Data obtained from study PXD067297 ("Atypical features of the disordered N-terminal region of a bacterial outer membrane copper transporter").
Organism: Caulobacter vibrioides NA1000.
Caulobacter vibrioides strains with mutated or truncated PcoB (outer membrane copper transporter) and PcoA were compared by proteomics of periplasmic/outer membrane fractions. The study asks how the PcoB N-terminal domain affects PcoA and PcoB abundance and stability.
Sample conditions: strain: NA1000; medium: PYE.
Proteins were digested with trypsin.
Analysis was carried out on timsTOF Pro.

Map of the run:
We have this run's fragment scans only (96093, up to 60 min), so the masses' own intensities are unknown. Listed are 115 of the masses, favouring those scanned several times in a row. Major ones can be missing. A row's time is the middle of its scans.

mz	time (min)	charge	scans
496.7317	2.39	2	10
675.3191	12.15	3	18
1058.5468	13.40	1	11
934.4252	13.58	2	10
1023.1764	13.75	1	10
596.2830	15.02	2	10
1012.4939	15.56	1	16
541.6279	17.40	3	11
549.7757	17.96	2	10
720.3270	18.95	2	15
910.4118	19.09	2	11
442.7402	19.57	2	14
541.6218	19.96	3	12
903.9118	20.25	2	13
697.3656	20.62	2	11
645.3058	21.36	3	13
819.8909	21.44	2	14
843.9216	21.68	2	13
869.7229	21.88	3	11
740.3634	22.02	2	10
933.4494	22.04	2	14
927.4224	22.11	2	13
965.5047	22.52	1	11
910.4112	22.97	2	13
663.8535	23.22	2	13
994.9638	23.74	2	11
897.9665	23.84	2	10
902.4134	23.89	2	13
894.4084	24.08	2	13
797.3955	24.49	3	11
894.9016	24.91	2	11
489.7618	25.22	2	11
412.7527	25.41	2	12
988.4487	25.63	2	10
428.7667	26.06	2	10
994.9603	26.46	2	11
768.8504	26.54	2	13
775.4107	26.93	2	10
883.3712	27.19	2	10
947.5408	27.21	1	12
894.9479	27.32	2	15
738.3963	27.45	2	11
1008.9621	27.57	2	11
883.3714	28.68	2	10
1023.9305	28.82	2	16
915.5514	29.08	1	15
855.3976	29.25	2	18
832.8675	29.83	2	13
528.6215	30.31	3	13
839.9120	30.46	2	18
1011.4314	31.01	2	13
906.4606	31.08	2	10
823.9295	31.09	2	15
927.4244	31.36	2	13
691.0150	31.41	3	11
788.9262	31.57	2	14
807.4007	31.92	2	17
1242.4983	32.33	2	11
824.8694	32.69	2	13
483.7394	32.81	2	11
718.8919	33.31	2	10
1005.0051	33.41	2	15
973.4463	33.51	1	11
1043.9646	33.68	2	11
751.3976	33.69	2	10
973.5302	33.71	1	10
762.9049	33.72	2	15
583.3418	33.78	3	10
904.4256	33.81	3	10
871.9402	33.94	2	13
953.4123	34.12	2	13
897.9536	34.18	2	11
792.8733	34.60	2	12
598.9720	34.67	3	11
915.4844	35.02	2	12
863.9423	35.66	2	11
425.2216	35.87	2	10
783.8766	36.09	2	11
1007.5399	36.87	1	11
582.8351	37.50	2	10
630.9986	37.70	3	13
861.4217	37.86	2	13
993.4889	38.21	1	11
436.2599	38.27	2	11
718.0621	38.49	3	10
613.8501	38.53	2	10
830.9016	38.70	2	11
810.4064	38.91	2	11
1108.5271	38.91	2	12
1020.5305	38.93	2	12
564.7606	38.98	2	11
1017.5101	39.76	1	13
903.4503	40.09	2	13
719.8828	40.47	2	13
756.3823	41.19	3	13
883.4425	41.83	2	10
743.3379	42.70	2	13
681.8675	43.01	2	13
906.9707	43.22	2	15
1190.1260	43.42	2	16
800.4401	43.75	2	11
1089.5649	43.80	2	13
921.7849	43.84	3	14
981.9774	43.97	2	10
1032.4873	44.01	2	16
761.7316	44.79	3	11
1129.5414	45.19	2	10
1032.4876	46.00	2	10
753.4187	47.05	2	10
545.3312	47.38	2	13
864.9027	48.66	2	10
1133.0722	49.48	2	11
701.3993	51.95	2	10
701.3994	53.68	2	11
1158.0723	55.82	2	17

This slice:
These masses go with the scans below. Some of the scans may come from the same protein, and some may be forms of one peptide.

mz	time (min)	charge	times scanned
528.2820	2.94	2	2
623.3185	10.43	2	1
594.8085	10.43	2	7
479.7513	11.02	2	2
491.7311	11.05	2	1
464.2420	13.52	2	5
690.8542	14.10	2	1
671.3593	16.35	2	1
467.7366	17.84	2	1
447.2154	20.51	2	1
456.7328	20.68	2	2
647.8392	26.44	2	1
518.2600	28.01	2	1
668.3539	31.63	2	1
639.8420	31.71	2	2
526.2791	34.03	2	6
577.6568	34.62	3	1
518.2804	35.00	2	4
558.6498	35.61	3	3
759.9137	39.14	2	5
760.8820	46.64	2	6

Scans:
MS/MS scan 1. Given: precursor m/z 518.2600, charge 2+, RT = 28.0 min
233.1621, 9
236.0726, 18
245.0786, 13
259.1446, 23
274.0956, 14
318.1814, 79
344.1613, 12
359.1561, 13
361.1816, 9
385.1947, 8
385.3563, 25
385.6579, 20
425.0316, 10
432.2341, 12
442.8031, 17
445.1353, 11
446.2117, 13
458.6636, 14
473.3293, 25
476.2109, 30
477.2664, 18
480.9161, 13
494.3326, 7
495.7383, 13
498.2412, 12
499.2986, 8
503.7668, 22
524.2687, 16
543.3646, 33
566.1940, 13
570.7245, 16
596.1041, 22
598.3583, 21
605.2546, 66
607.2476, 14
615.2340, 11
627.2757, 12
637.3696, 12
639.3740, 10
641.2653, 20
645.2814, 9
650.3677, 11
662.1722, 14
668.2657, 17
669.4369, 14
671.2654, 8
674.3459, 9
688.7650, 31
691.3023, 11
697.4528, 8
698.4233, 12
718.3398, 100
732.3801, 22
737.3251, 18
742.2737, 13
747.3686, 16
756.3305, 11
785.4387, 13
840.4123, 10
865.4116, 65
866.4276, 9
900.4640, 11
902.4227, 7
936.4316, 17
Annotated peaks: 318.18 b3; 344.16 y3-17; 361.18 y3; 476.21 y4; 605.25 y5; 718.34 y6; 865.41 y7; 936.43 y8
Hits:
#1 VAFLEDGER 0.99
From: Chaperone protein DnaK (dnaK, P20442)

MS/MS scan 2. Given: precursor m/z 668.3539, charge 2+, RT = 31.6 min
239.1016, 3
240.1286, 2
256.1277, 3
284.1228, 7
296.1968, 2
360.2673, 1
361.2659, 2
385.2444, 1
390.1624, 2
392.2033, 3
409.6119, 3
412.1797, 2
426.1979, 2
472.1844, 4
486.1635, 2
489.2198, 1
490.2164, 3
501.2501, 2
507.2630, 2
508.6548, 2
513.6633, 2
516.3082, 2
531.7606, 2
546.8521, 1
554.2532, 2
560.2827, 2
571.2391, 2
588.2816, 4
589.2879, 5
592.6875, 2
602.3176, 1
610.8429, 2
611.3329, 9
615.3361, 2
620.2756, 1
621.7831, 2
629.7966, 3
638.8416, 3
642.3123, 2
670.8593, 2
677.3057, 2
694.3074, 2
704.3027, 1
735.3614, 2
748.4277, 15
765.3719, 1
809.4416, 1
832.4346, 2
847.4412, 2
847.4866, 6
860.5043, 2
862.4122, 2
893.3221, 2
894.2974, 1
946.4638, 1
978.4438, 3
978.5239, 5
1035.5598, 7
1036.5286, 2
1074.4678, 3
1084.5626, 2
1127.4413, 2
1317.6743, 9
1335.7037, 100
Annotated peaks: 284.12 b2-17; 472.18 b4-17; 489.22 b4; 588.28 b5; 602.32 y10-17^2+; 610.84 y10^2+; 748.43 y6; 847.49 y7; 978.52 y8; 1035.56 y9; 1335.70 prec
Hits:
#1 DK[Carbamidomethyl]GMVPYEIVK 0.40
From: Chaperone protein DnaK (dnaK, P20442), if the peptide is right

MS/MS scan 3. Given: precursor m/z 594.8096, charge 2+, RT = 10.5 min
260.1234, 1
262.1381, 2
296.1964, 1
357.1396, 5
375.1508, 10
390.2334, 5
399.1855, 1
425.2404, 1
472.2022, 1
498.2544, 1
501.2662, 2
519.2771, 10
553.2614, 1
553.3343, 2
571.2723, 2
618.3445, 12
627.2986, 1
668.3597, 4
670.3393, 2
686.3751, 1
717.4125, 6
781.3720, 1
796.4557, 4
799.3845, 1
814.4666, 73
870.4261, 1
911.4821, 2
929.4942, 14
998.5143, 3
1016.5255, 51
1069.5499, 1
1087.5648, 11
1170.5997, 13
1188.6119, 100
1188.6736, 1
Annotated peaks: 260.12 b3; 262.14 y2; 296.20 int(PVV); 357.14 b4-18; 375.15 b4; 390.23 y3; 399.19 int(SDPV); 425.24 int(PVVE); 472.20 b5; 501.27 y4-18; 519.28 y4; 553.26 b6-18; 553.33 int(PVVEK); 571.27 b6; 618.34 y5; 668.36 int(PVVEKD); 670.34 b7; 717.41 y6; 781.37 b8-18; 796.46 y7-18; 799.38 b8; 814.47 y7; 911.48 y8-18; 929.49 y8; 998.51 y9-18; 1016.53 y9; 1069.55 y10-18; 1087.56 y10; 1188.61 prec
Hits:
#1 TASDPVVEKDK 0.99
From: Chaperone protein DnaK (dnaK, P20442)

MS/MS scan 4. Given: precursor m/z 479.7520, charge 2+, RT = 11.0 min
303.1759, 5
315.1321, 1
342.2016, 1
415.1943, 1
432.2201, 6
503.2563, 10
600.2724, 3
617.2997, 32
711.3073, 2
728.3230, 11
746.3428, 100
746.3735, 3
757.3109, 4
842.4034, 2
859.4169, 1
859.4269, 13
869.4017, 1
Annotated peaks: 303.18 y3; 315.13 int(ENA); 342.20 b3; 415.19 y4-17; 432.22 y4; 503.26 y5; 600.27 y6-17; 617.30 y6; 746.34 y7; 842.40 y8-17; 859.43 y8
Hits:
#1 VIENAEGAR 0.99
From: Chaperone protein DnaK (dnaK, P20442)

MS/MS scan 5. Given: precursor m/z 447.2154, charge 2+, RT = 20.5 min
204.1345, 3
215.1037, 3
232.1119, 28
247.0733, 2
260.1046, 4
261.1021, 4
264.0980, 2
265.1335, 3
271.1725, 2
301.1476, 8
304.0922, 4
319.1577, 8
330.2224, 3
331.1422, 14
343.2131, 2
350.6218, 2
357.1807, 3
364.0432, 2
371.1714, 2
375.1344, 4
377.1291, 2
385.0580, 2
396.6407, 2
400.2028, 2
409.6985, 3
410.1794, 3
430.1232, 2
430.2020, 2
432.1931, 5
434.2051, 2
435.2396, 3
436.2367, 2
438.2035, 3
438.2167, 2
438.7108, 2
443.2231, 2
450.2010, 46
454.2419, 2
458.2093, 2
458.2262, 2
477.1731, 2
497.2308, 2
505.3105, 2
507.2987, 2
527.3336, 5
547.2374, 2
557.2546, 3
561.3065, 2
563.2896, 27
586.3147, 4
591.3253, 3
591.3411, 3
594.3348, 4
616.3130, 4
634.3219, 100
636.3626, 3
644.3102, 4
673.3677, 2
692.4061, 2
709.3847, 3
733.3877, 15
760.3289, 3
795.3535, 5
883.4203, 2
Annotated peaks: 204.13 y2; 232.11 a2; 247.07 int(MD); 260.10 b2; 301.15 y3-18; 319.16 y3; 331.14 b3; 432.19 y4-18; 438.20 prec-18^2+; 450.20 y4; 557.25 b5-18; 563.29 y5; 616.31 y6-18; 634.32 y6; 733.39 y7
Hits:
#1 C[Carbamidomethyl]VAIMDGK 0.99
From: Chaperone protein DnaK (dnaK, P20442)

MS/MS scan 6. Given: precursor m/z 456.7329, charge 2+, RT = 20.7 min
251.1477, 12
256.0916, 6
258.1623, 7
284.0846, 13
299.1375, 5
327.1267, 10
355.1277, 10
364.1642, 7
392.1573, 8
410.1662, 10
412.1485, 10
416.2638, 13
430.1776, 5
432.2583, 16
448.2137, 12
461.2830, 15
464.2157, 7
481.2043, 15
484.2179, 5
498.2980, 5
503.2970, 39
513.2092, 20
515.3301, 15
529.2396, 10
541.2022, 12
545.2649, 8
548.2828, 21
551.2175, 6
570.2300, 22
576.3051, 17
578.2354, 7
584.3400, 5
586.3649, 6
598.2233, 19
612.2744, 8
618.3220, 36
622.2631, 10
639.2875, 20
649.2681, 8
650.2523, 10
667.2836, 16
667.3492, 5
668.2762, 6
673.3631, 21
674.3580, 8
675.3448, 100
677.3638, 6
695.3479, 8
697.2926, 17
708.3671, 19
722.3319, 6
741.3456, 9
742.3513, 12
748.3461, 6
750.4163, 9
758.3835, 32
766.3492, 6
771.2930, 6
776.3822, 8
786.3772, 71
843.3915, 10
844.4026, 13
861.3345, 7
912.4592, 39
Annotated peaks: 256.09 int(T[Dehydrated]GD); 327.13 int(T[Dehydrated]GDA); 392.16 b5-18; 410.17 b5; 432.26 y3; 448.21 prec-17^2+; 481.20 b6; 503.30 y4; 618.32 y5; 639.29 a7; 649.27 b7-18; 667.28 b7; 675.34 y6; 741.35 y7-17; 748.35 b8-18; 758.38 y7; 766.35 b8; 912.46 prec
Hits:
#1 GPT[Dehydrated]GDAWVK 0.90
From: Chaperone protein DnaK (dnaK, P20442)

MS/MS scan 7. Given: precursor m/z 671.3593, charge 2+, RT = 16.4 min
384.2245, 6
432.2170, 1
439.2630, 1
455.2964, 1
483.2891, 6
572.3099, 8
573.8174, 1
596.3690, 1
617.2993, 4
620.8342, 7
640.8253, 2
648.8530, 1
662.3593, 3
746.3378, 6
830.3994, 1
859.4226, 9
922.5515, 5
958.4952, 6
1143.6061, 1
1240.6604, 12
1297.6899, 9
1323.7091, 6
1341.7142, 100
Compared with scan 4, the neutral mass is about 383.21 Da heavier. Shared peaks include scan 4's y4, y6, y7 and y8.
Annotated peaks: 384.22 b3; 432.22 y4; 455.30 a4; 483.29 b4; 572.31 y10^2+; 596.37 b5; 617.30 y6; 620.83 y11^2+; 662.36 prec-18^2+; 746.34 y7; 859.42 y8; 958.50 y9; 1143.61 y10; 1240.66 y11; 1341.71 prec
Hits:
#1 TPK[Carbamidomethyl]VIENAEGAR 0.90
From: Chaperone protein DnaK (dnaK, P20442)

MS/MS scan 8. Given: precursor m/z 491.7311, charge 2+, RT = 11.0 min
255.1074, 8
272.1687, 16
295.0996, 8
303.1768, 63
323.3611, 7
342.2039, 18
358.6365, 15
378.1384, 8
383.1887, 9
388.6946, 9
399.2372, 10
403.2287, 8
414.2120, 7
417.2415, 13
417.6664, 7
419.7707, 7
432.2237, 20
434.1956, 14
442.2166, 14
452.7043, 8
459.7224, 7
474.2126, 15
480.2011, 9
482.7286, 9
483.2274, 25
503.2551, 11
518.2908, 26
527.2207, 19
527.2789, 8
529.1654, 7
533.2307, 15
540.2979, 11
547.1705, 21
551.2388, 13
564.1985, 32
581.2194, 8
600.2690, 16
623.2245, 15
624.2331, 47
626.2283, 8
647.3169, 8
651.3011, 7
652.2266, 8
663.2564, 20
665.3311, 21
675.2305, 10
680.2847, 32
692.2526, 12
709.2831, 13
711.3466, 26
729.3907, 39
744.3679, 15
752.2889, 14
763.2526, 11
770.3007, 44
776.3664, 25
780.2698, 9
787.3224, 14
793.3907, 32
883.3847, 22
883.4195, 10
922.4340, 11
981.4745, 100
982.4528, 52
Compared with scan 4, this peptide measures about 23.96 Da heavier. The peaks in common include that scan's y3, y4 and y5. Shifted by that mass: that scan's y7 to 770.30, y8 to 883.38.
Annotated peaks: 303.18 y3; 414.21 y4-18; 432.22 y4; 480.20 b4; 482.73 prec-18^2+; 503.26 y5; 533.23 b5-18; 551.24 b5; 600.27 y6-17; 663.26 b6-17; 680.28 b6; 752.29 y7-18; 770.30 y7; 883.38 y8; 982.45 prec
Hits:
#1 VIENAEGAR plus an aluminium ion in place of three protons (+23.958 Da), site not determined 0.90
From: Chaperone protein DnaK (dnaK, P20442)

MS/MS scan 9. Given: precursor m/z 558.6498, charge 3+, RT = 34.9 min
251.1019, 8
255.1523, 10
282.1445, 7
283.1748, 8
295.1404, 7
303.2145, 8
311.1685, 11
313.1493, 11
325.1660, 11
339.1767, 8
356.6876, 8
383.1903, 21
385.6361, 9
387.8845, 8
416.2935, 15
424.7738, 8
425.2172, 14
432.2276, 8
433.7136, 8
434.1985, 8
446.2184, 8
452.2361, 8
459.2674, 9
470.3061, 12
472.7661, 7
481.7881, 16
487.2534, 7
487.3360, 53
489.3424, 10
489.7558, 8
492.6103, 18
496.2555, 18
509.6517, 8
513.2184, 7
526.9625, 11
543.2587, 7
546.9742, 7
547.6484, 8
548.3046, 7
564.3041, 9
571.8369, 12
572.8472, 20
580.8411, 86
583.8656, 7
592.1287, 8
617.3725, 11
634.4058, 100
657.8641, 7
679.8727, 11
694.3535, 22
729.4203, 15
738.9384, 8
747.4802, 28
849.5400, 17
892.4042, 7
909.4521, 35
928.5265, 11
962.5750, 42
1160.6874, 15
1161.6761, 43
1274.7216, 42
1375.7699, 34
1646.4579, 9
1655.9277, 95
Annotated peaks: 282.14 b3-17; 295.14 int(TNP-18); 303.21 y2; 313.15 int(TNP); 383.19 b4-17; 416.29 y3; 424.77 y7^2+; 470.31 y4-17; 481.79 y8^2+; 487.34 y4; 496.26 b5-18; 571.84 y10-18^2+; 580.84 y10^2+; 617.37 y5-17; 634.41 y5; 679.87 y12-17^2+; 694.35 b7-18; 729.42 y13-17^2+; 747.48 y6; 909.45 b9-18; 962.58 y8; 1160.69 y10; 1274.72 y11; 1375.77 y12
Hits:
#1 QAVTNPTNTLFAIKR 0.99
From: Chaperone protein DnaK (dnaK, P20442)

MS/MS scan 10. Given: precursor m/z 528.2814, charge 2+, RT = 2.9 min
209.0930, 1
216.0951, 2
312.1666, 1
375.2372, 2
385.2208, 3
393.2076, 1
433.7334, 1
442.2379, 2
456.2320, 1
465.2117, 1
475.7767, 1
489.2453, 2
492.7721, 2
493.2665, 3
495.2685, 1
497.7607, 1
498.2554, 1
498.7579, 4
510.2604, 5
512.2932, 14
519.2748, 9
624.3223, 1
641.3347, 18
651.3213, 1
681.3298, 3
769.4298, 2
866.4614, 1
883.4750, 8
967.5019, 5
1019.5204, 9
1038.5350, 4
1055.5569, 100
Annotated peaks: 312.17 y5-18^2+; 375.24 y3; 385.22 y6^2+; 433.73 y7-17^2+; 442.24 y7^2+; 495.27 y4-17; 512.29 y4; 519.27 prec-18^2+; 641.33 y5; 681.33 b6; 769.43 y6; 883.48 y7; 967.50 y8-17; 1055.56 prec
Hits:
#1 ATNKEHSIR 0.99
From: a variant or close relative of Chaperone protein DnaK (dnaK, P20442)

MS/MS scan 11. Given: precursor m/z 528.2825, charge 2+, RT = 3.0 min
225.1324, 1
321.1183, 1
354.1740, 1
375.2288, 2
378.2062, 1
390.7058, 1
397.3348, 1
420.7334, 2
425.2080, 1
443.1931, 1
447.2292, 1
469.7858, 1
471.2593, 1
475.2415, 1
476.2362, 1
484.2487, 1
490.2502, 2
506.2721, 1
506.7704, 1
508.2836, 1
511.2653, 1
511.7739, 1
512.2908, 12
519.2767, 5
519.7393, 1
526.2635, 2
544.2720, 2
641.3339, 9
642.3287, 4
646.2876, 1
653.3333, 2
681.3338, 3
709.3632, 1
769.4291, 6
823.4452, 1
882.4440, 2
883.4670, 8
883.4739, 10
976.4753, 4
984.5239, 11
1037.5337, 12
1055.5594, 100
The same precursor as scan 10 and at about the same time. Shared peaks include scan 10's b6, y3, y4, y5, y6 and y7.
Annotated peaks: 375.23 y3; 484.25 y8-17^2+; 512.29 y4; 519.28 prec-18^2+; 526.26 b5-18; 544.27 b5; 641.33 y5; 653.33 a6; 681.33 b6; 769.43 y6; 883.47 y7; 984.52 y8; 1055.56 prec
Hits:
#1 ATNKEHSIR 0.99
From: a variant or close relative of Chaperone protein DnaK (dnaK, P20442)

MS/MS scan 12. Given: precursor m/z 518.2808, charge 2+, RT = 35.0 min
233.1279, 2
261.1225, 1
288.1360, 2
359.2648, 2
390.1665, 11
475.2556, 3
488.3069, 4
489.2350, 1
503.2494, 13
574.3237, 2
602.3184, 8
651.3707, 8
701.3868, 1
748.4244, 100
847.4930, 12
Annotated peaks: 233.13 int(PY-28); 261.12 int(PY); 288.14 b3; 359.26 y3; 390.17 int(PYE); 488.31 y4; 489.24 int(VPYE); 503.25 int(PYEI); 602.32 int(PYEIV); 651.37 y5; 748.42 y6; 847.49 y7
Hits:
#1 GMVPYEIVK 0.99
From: Chaperone protein DnaK (dnaK, P20442)

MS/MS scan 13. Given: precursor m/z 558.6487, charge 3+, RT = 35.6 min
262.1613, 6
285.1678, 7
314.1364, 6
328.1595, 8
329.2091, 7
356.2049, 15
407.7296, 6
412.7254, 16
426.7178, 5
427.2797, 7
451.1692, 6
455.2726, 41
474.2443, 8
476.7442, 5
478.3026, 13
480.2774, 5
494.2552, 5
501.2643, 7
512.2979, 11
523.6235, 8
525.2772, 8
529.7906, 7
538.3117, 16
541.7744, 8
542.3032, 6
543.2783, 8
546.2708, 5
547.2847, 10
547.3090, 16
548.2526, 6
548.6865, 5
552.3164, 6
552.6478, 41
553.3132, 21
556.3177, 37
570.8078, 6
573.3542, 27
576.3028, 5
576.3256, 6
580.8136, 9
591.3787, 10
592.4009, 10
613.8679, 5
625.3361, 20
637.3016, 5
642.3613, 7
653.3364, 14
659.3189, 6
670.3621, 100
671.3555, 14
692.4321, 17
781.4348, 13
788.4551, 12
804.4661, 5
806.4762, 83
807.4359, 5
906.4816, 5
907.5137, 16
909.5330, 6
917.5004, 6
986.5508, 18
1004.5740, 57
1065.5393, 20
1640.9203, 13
Annotated peaks: 285.17 b2; 356.20 b3; 427.28 a4; 455.27 b4; 478.30 y4; 538.31 b5-18; 552.65 prec-18^3+; 556.32 b5; 591.38 y5; 653.34 b6-17; 670.36 b6; 692.43 y6; 788.46 y7-18; 806.48 y7; 907.51 y8; 1004.57 y9; 1065.54 b10-18
Hits:
#1 RQAVTNPTNTLFAIK 0.99
From: Chaperone protein DnaK (dnaK, P20442)

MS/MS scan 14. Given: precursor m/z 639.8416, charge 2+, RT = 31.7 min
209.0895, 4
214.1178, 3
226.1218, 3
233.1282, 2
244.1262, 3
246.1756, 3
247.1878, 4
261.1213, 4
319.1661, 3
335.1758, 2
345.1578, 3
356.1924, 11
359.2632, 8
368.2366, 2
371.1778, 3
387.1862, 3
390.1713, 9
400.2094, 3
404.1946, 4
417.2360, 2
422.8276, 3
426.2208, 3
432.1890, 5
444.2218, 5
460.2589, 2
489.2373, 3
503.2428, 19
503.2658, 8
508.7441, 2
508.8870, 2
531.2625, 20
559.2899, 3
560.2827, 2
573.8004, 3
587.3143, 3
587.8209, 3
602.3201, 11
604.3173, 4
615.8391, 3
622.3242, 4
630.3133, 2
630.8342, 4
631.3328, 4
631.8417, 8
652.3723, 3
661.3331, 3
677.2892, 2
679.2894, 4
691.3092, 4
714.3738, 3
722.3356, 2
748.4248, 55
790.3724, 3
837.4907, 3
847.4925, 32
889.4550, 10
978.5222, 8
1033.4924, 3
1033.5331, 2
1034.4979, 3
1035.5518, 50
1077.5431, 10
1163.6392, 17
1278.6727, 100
Against scan 12, this peptide measures about 243.12 Da heavier. Recurring here: that scan's y3, y6 and y7. Moved by the same mass: scan 12's b3 to 531.26 (b5 here).
Annotated peaks: 226.12 b2-18; 233.13 int(PY-28); 244.13 b2; 246.18 y2; 261.12 int(PY); 359.26 y3; 387.19 b7-18^2+; 404.19 a4; 432.19 b4; 503.27 a5; 508.74 b9-17^2+; 531.26 b5; 630.83 prec-18^2+; 631.33 prec-17^2+; 748.42 y6; 847.49 y7; 978.52 y8; 1033.49 b9; 1035.55 y9; 1163.64 y10; 1278.67 prec
Hits:
#1 DKGMVPYEIVK 0.99
From: Chaperone protein DnaK (dnaK, P20442)

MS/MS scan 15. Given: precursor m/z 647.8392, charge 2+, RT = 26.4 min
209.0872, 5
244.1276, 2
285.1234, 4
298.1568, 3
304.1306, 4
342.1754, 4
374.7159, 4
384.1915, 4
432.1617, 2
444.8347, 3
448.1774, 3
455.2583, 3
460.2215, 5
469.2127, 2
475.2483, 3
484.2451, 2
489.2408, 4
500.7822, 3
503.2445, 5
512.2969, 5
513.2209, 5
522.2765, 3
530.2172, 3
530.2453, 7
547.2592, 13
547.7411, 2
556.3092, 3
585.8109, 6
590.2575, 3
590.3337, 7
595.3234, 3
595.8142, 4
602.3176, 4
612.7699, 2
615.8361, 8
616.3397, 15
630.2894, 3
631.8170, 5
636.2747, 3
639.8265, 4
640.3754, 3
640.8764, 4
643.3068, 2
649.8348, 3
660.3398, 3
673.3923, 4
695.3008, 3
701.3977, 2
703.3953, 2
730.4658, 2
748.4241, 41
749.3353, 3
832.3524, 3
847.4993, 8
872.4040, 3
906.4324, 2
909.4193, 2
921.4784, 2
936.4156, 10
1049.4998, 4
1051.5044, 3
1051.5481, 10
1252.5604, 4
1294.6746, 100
Compared with scan 14, the neutral mass is about 16.00 Da heavier. Recurring here: scan 14's b2, y6 and y7. Moved by the same mass: scan 14's b4 to 448.18, b5 to 547.26, b9 to 1049.50, y9 to 1051.55.
Annotated peaks: 244.13 b2; 304.13 int(GM[Oxidation]V); 374.72 y6^2+; 384.19 b4-64; 448.18 b4; 547.26 b5; 590.33 y10^2+; 602.32 int(PYEIV); 748.42 y6; 847.50 y7; 936.42 b8; 1049.50 b9; 1051.55 y9; 1294.67 prec
Hits:
#1 DKGM[Oxidation]VPYEIVK 0.99
From: Chaperone protein DnaK (dnaK, P20442)

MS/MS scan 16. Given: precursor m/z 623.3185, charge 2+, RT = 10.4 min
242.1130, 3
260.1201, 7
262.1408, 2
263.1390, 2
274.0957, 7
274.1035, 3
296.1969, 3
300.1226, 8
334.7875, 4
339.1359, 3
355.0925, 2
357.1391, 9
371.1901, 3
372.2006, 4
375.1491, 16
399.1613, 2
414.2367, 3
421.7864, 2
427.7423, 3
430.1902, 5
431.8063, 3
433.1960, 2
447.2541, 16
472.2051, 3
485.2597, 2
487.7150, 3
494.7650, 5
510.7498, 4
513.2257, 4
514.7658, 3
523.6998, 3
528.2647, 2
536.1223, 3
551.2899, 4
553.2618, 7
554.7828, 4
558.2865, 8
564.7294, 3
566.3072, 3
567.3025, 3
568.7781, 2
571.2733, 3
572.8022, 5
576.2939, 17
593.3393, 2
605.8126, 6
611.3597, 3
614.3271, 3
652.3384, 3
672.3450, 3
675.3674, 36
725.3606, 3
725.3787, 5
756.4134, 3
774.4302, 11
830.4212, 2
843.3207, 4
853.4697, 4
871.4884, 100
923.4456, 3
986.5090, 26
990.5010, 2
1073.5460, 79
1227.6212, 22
Against scan 3, this peptide measures about 57.02 Da heavier. Shared peaks include that scan's b3, b4, b5, b6 and y2. Shifted by that mass: scan 3's y3 to 447.25, y4 to 576.29, y5 to 675.37, y6 to 774.43, y7 to 871.49.
Annotated peaks: 242.11 b3-18; 260.12 b3; 262.14 y2; 274.10 int(ASD); 296.20 int(PVV); 357.14 b4-18; 375.15 b4; 414.24 int(VEK[Carbamidomethyl]); 427.74 y7-17^2+; 430.19 int(EK[Carbamidomethyl]D); 447.25 y3; 472.21 b5; 528.26 y9-18^2+; 553.26 b6-18; 558.29 y4-18; 571.27 b6; 572.80 y10^2+; 576.29 y4; 652.34 b7-18; 675.37 y5; 725.38 int(PVVEK[Carbamidomethyl]D); 756.41 y6-18; 774.43 y6; 853.47 y7-18; 871.49 y7; 986.51 y8; 1073.55 y9
Hits:
#1 TASDPVVEK[Carbamidomethyl]DK 0.75
From: Chaperone protein DnaK (dnaK, P20442), if the peptide is right

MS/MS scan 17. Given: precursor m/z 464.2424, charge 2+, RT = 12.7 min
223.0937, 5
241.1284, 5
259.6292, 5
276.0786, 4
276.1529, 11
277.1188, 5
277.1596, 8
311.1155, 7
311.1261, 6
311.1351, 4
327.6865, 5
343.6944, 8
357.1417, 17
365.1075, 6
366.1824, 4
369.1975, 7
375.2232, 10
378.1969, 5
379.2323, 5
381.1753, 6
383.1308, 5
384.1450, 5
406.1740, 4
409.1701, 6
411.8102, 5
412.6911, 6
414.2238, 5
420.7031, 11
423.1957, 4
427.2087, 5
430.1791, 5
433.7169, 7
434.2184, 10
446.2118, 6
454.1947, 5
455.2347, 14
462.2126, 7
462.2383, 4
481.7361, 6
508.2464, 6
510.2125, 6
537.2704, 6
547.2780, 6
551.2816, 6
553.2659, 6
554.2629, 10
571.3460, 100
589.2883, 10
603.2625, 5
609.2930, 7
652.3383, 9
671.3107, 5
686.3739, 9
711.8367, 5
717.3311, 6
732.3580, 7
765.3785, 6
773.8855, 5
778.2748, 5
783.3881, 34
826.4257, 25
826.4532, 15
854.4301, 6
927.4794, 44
Annotated peaks: 276.15 y2; 343.69 y6^2+; 357.14 b4; 369.20 y7-18^2+; 375.22 y3; 378.20 y7^2+; 381.18 int(S[Dehydrated]DPV); 454.19 b5; 455.23 prec-18^2+; 553.27 b6; 571.35 y5; 652.34 b7; 686.37 y6; 826.43 y8; 927.48 prec
Hits:
#1 TAS[Dehydrated]DPVVEK 0.70
#2 T[Dehydrated]ASDPVVEK 0.15
From: Chaperone protein DnaK (dnaK, P20442)

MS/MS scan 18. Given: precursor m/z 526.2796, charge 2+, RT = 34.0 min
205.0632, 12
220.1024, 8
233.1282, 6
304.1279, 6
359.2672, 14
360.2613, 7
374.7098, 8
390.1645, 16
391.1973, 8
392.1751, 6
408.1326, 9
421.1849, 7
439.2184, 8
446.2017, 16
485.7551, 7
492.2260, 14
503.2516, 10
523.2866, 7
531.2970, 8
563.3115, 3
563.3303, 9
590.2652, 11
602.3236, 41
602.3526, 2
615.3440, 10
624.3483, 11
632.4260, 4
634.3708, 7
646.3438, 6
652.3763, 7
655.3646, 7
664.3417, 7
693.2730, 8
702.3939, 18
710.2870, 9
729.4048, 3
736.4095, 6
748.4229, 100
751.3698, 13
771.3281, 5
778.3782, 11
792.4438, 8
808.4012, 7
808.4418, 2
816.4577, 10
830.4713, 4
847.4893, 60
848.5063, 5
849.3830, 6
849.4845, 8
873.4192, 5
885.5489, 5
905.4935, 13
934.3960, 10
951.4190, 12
Against scan 12, this peptide measures about 16.00 Da heavier. Recurring here: scan 12's y3, y6 and y7. Shifted by that mass: that scan's b3 to 304.13.
Annotated peaks: 205.06 b2; 304.13 b3; 359.27 y3; 374.71 y6^2+; 390.16 int(PYE); 503.25 int(PYEI); 748.42 y6; 830.47 y7-17; 847.49 y7
Hits:
#1 GM[Oxidation]VPYEIVK 0.90
From: Chaperone protein DnaK (dnaK, P20442)

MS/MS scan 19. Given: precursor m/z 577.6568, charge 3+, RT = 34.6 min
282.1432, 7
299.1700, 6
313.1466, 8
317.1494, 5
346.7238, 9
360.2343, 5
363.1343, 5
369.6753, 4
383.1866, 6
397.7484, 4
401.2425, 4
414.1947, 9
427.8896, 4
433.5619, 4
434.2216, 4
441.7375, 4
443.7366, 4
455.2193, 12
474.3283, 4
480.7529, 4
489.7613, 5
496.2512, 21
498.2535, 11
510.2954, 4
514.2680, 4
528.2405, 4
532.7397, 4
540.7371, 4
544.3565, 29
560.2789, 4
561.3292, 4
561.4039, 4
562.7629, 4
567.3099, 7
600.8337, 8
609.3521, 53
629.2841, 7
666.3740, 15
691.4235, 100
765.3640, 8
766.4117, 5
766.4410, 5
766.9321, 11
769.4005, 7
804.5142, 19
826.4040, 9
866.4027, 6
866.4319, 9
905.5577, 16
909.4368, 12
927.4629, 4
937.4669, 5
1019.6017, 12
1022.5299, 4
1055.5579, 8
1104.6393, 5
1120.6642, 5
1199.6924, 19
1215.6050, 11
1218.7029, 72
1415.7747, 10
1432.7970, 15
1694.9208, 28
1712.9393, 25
Compared with scan 9, the neutral mass is about 57.02 Da heavier. Shifted by that mass: scan 9's y2 to 360.23, y4 to 544.36, y5 to 691.42, y6 to 804.51, y8 to 1019.60.
Annotated peaks: 282.14 b3-17; 299.17 b3; 360.23 y2; 383.19 b4-17; 496.25 b5-18; 510.30 y8^2+; 514.27 b5; 544.36 y4; 600.83 y10-17^2+; 609.35 y10^2+; 666.37 y11^2+; 691.42 y5; 766.44 y13^2+; 804.51 y6; 826.40 b8; 905.56 y7; 909.44 b9-18; 927.46 b9; 1019.60 y8; 1022.53 b10-18; 1120.66 y9; 1199.69 y10-18; 1415.77 y12-17; 1432.80 y12
Hits:
#1 QAVTNPTNTLFAIK[Carbamidomethyl]R 0.75
From: Chaperone protein DnaK (dnaK, P20442), if the peptide is right

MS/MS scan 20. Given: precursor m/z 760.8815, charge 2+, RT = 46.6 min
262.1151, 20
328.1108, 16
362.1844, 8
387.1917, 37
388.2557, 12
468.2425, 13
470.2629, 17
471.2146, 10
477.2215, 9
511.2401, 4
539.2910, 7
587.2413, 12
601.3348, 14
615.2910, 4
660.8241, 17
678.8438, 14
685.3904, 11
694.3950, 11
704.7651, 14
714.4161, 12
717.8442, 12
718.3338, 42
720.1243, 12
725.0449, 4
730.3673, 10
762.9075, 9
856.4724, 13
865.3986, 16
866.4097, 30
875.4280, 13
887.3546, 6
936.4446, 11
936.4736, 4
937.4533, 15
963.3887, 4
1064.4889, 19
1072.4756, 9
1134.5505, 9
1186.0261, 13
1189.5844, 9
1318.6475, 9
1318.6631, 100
Compared with scan 1, the neutral mass is about 485.24 Da heavier. Shared peaks include scan 1's y6, y7 and y8.
Annotated peaks: 387.19 b4; 468.24 b5-18; 587.24 y5-18; 601.33 int(PSVVAF); 718.33 y6; 865.40 y7; 936.44 y8; 1318.66 y12
Hits:
#1 TTPSVVAFLEDGER 0.90
From: Chaperone protein DnaK (dnaK, P20442)

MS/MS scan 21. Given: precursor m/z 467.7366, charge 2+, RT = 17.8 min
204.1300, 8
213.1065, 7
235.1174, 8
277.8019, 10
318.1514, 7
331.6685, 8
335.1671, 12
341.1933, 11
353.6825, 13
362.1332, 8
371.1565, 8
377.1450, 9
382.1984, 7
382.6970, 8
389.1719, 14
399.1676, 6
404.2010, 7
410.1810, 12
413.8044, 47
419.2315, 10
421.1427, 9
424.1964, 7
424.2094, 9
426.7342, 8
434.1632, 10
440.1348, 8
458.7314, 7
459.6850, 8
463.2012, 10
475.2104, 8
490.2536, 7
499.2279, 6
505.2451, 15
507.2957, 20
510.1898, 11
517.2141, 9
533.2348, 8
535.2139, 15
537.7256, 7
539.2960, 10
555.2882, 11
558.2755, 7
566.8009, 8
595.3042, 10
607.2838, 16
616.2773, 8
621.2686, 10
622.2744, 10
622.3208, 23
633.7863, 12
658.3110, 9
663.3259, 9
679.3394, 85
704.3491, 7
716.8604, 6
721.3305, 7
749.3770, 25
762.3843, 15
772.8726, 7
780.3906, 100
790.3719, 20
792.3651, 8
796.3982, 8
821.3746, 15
Annotated peaks: 371.16 int(PTGD); 377.15 int(DAW[Trp->Kynurenin]); 419.23 y3-17; 458.73 prec-18^2+; 507.30 y4; 622.32 y5; 679.34 y6; 762.38 y7-18; 780.39 y7
Hits:
#1 GPTGDAW[Trp->Kynurenin]VK 0.85
From: Chaperone protein DnaK (dnaK, P20442)

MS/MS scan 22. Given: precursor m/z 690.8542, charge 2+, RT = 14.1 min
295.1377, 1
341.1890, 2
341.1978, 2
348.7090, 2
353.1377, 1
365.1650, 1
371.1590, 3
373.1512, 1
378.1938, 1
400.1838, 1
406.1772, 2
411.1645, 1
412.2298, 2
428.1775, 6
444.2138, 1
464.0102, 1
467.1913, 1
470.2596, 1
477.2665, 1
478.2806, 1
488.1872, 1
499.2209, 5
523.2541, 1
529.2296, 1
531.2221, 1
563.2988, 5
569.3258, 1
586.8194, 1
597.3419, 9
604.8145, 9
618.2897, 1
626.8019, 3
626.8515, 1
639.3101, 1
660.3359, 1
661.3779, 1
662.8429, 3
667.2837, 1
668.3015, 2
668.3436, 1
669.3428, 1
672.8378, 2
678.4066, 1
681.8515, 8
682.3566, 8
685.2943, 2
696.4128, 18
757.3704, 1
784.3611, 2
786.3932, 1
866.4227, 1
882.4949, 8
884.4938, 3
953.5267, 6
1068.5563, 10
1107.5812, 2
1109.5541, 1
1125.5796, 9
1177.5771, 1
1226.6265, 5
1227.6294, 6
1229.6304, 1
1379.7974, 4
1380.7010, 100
Against scan 21, this peptide measures about 446.24 Da heavier. Moved by the same mass: that scan's y4 to 953.53 (y8 here), y5 to 1068.56 (y9 here), y6 to 1125.58 (y10 here), y7 to 1226.63 (y11 here).
Annotated peaks: 295.14 b4-18; 341.19 y3; 348.71 y6^2+; 373.15 int(DAW); 400.18 a5; 412.23 y4; 428.18 b5; 477.27 y8^2+; 499.22 b6; 563.30 y10^2+; 597.34 y5; 604.81 y11-18^2+; 667.28 b7-18; 681.85 prec-18^2+; 682.36 prec-18^2+ M+1; 685.29 b7; 696.41 y6; 784.36 b8; 882.49 y7; 953.53 y8; 1068.56 y9; 1107.58 y10-18; 1125.58 y10; 1177.58 b11; 1226.63 y11; 1227.63 y11 M+1; 1380.70 prec
Hits:
#1 GPTGDAWVK[Carbamidomethyl]AHGK 0.90
From: Chaperone protein DnaK (dnaK, P20442)

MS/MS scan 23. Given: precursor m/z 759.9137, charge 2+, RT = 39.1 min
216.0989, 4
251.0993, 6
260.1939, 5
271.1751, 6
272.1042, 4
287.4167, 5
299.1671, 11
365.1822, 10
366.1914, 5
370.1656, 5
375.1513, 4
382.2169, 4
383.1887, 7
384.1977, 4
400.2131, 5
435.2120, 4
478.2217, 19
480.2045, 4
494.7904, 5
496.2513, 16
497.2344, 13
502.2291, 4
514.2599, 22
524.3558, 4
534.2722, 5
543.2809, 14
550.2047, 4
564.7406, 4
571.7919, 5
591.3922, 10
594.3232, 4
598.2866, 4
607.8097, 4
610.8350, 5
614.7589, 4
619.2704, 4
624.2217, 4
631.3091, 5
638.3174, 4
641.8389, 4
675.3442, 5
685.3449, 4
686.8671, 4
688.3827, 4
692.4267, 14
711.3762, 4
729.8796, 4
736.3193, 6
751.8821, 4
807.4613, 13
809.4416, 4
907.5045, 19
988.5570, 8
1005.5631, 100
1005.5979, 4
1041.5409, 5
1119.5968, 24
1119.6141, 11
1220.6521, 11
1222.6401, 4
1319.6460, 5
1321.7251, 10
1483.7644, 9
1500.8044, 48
Relative to scan 9, this peptide measures about 155.11 Da lighter. Shifted by that mass: scan 9's y8 to 807.46 (y7 here), y10 to 1005.56 (y9 here), y11 to 1119.60 (y10 here), y12 to 1220.65 (y11 here).
Annotated peaks: 216.10 int(TN); 260.19 y2; 271.18 a3; 299.17 b3; 383.19 b4-17; 400.21 b4; 496.25 b5-18; 497.23 b5-17; 514.26 b5; 591.39 y5; 610.84 y11^2+; 686.87 y13-18^2+; 692.43 y6; 807.46 y7; 1005.56 y9; 1041.54 b10; 1119.60 y10; 1220.65 y11
Hits:
#1 QAVTNPTN[Deamidated]TLFAIK 0.99
From: Chaperone protein DnaK (dnaK, P20442)

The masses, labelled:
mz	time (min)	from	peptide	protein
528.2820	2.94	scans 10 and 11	ATNKEHSIR	a variant or close relative of dnaK
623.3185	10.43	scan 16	TASDPVVEK[Carbamidomethyl]DK (uncertain)	dnaK, if the peptide is right
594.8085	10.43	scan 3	TASDPVVEKDK	dnaK
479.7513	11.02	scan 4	VIENAEGAR	dnaK
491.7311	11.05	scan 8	VIENAEGAR with an aluminium ion in place of three protons (+23.958 Da) (unlocalised)	dnaK
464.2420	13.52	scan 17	TAS[Dehydrated]DPVVEK (site uncertain)	dnaK
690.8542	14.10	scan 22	GPTGDAWVK[Carbamidomethyl]AHGK	dnaK
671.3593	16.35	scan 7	TPK[Carbamidomethyl]VIENAEGAR	dnaK
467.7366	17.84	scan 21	GPTGDAW[Trp->Kynurenin]VK	dnaK
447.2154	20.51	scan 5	C[Carbamidomethyl]VAIMDGK	dnaK
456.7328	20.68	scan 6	GPT[Dehydrated]GDAWVK	dnaK
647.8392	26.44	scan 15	DKGM[Oxidation]VPYEIVK	dnaK
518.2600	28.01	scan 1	VAFLEDGER	dnaK
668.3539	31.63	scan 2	DK[Carbamidomethyl]GMVPYEIVK (only a guess)	dnaK, if the peptide is right
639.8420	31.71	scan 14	DKGMVPYEIVK	dnaK
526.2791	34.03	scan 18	GM[Oxidation]VPYEIVK	dnaK
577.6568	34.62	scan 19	QAVTNPTNTLFAIK[Carbamidomethyl]R (uncertain)	dnaK, if the peptide is right
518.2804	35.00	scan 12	GMVPYEIVK	dnaK
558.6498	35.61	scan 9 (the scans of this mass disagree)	QAVTNPTNTLFAIKR	dnaK
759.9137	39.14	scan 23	QAVTNPTN[Deamidated]TLFAIK	dnaK
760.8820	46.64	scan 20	TTPSVVAFLEDGER	dnaK

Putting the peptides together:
- Scans 1, 3, 4, 5, 6, 7, 8, 9, 10, 11, 12, 13, 14, 15, 17, 18, 20, 21, 22 and 23: 15 peptides of Chaperone protein DnaK (dnaK, P20442) or of its close relatives. Scans 2, 16 and 19 may belong here too.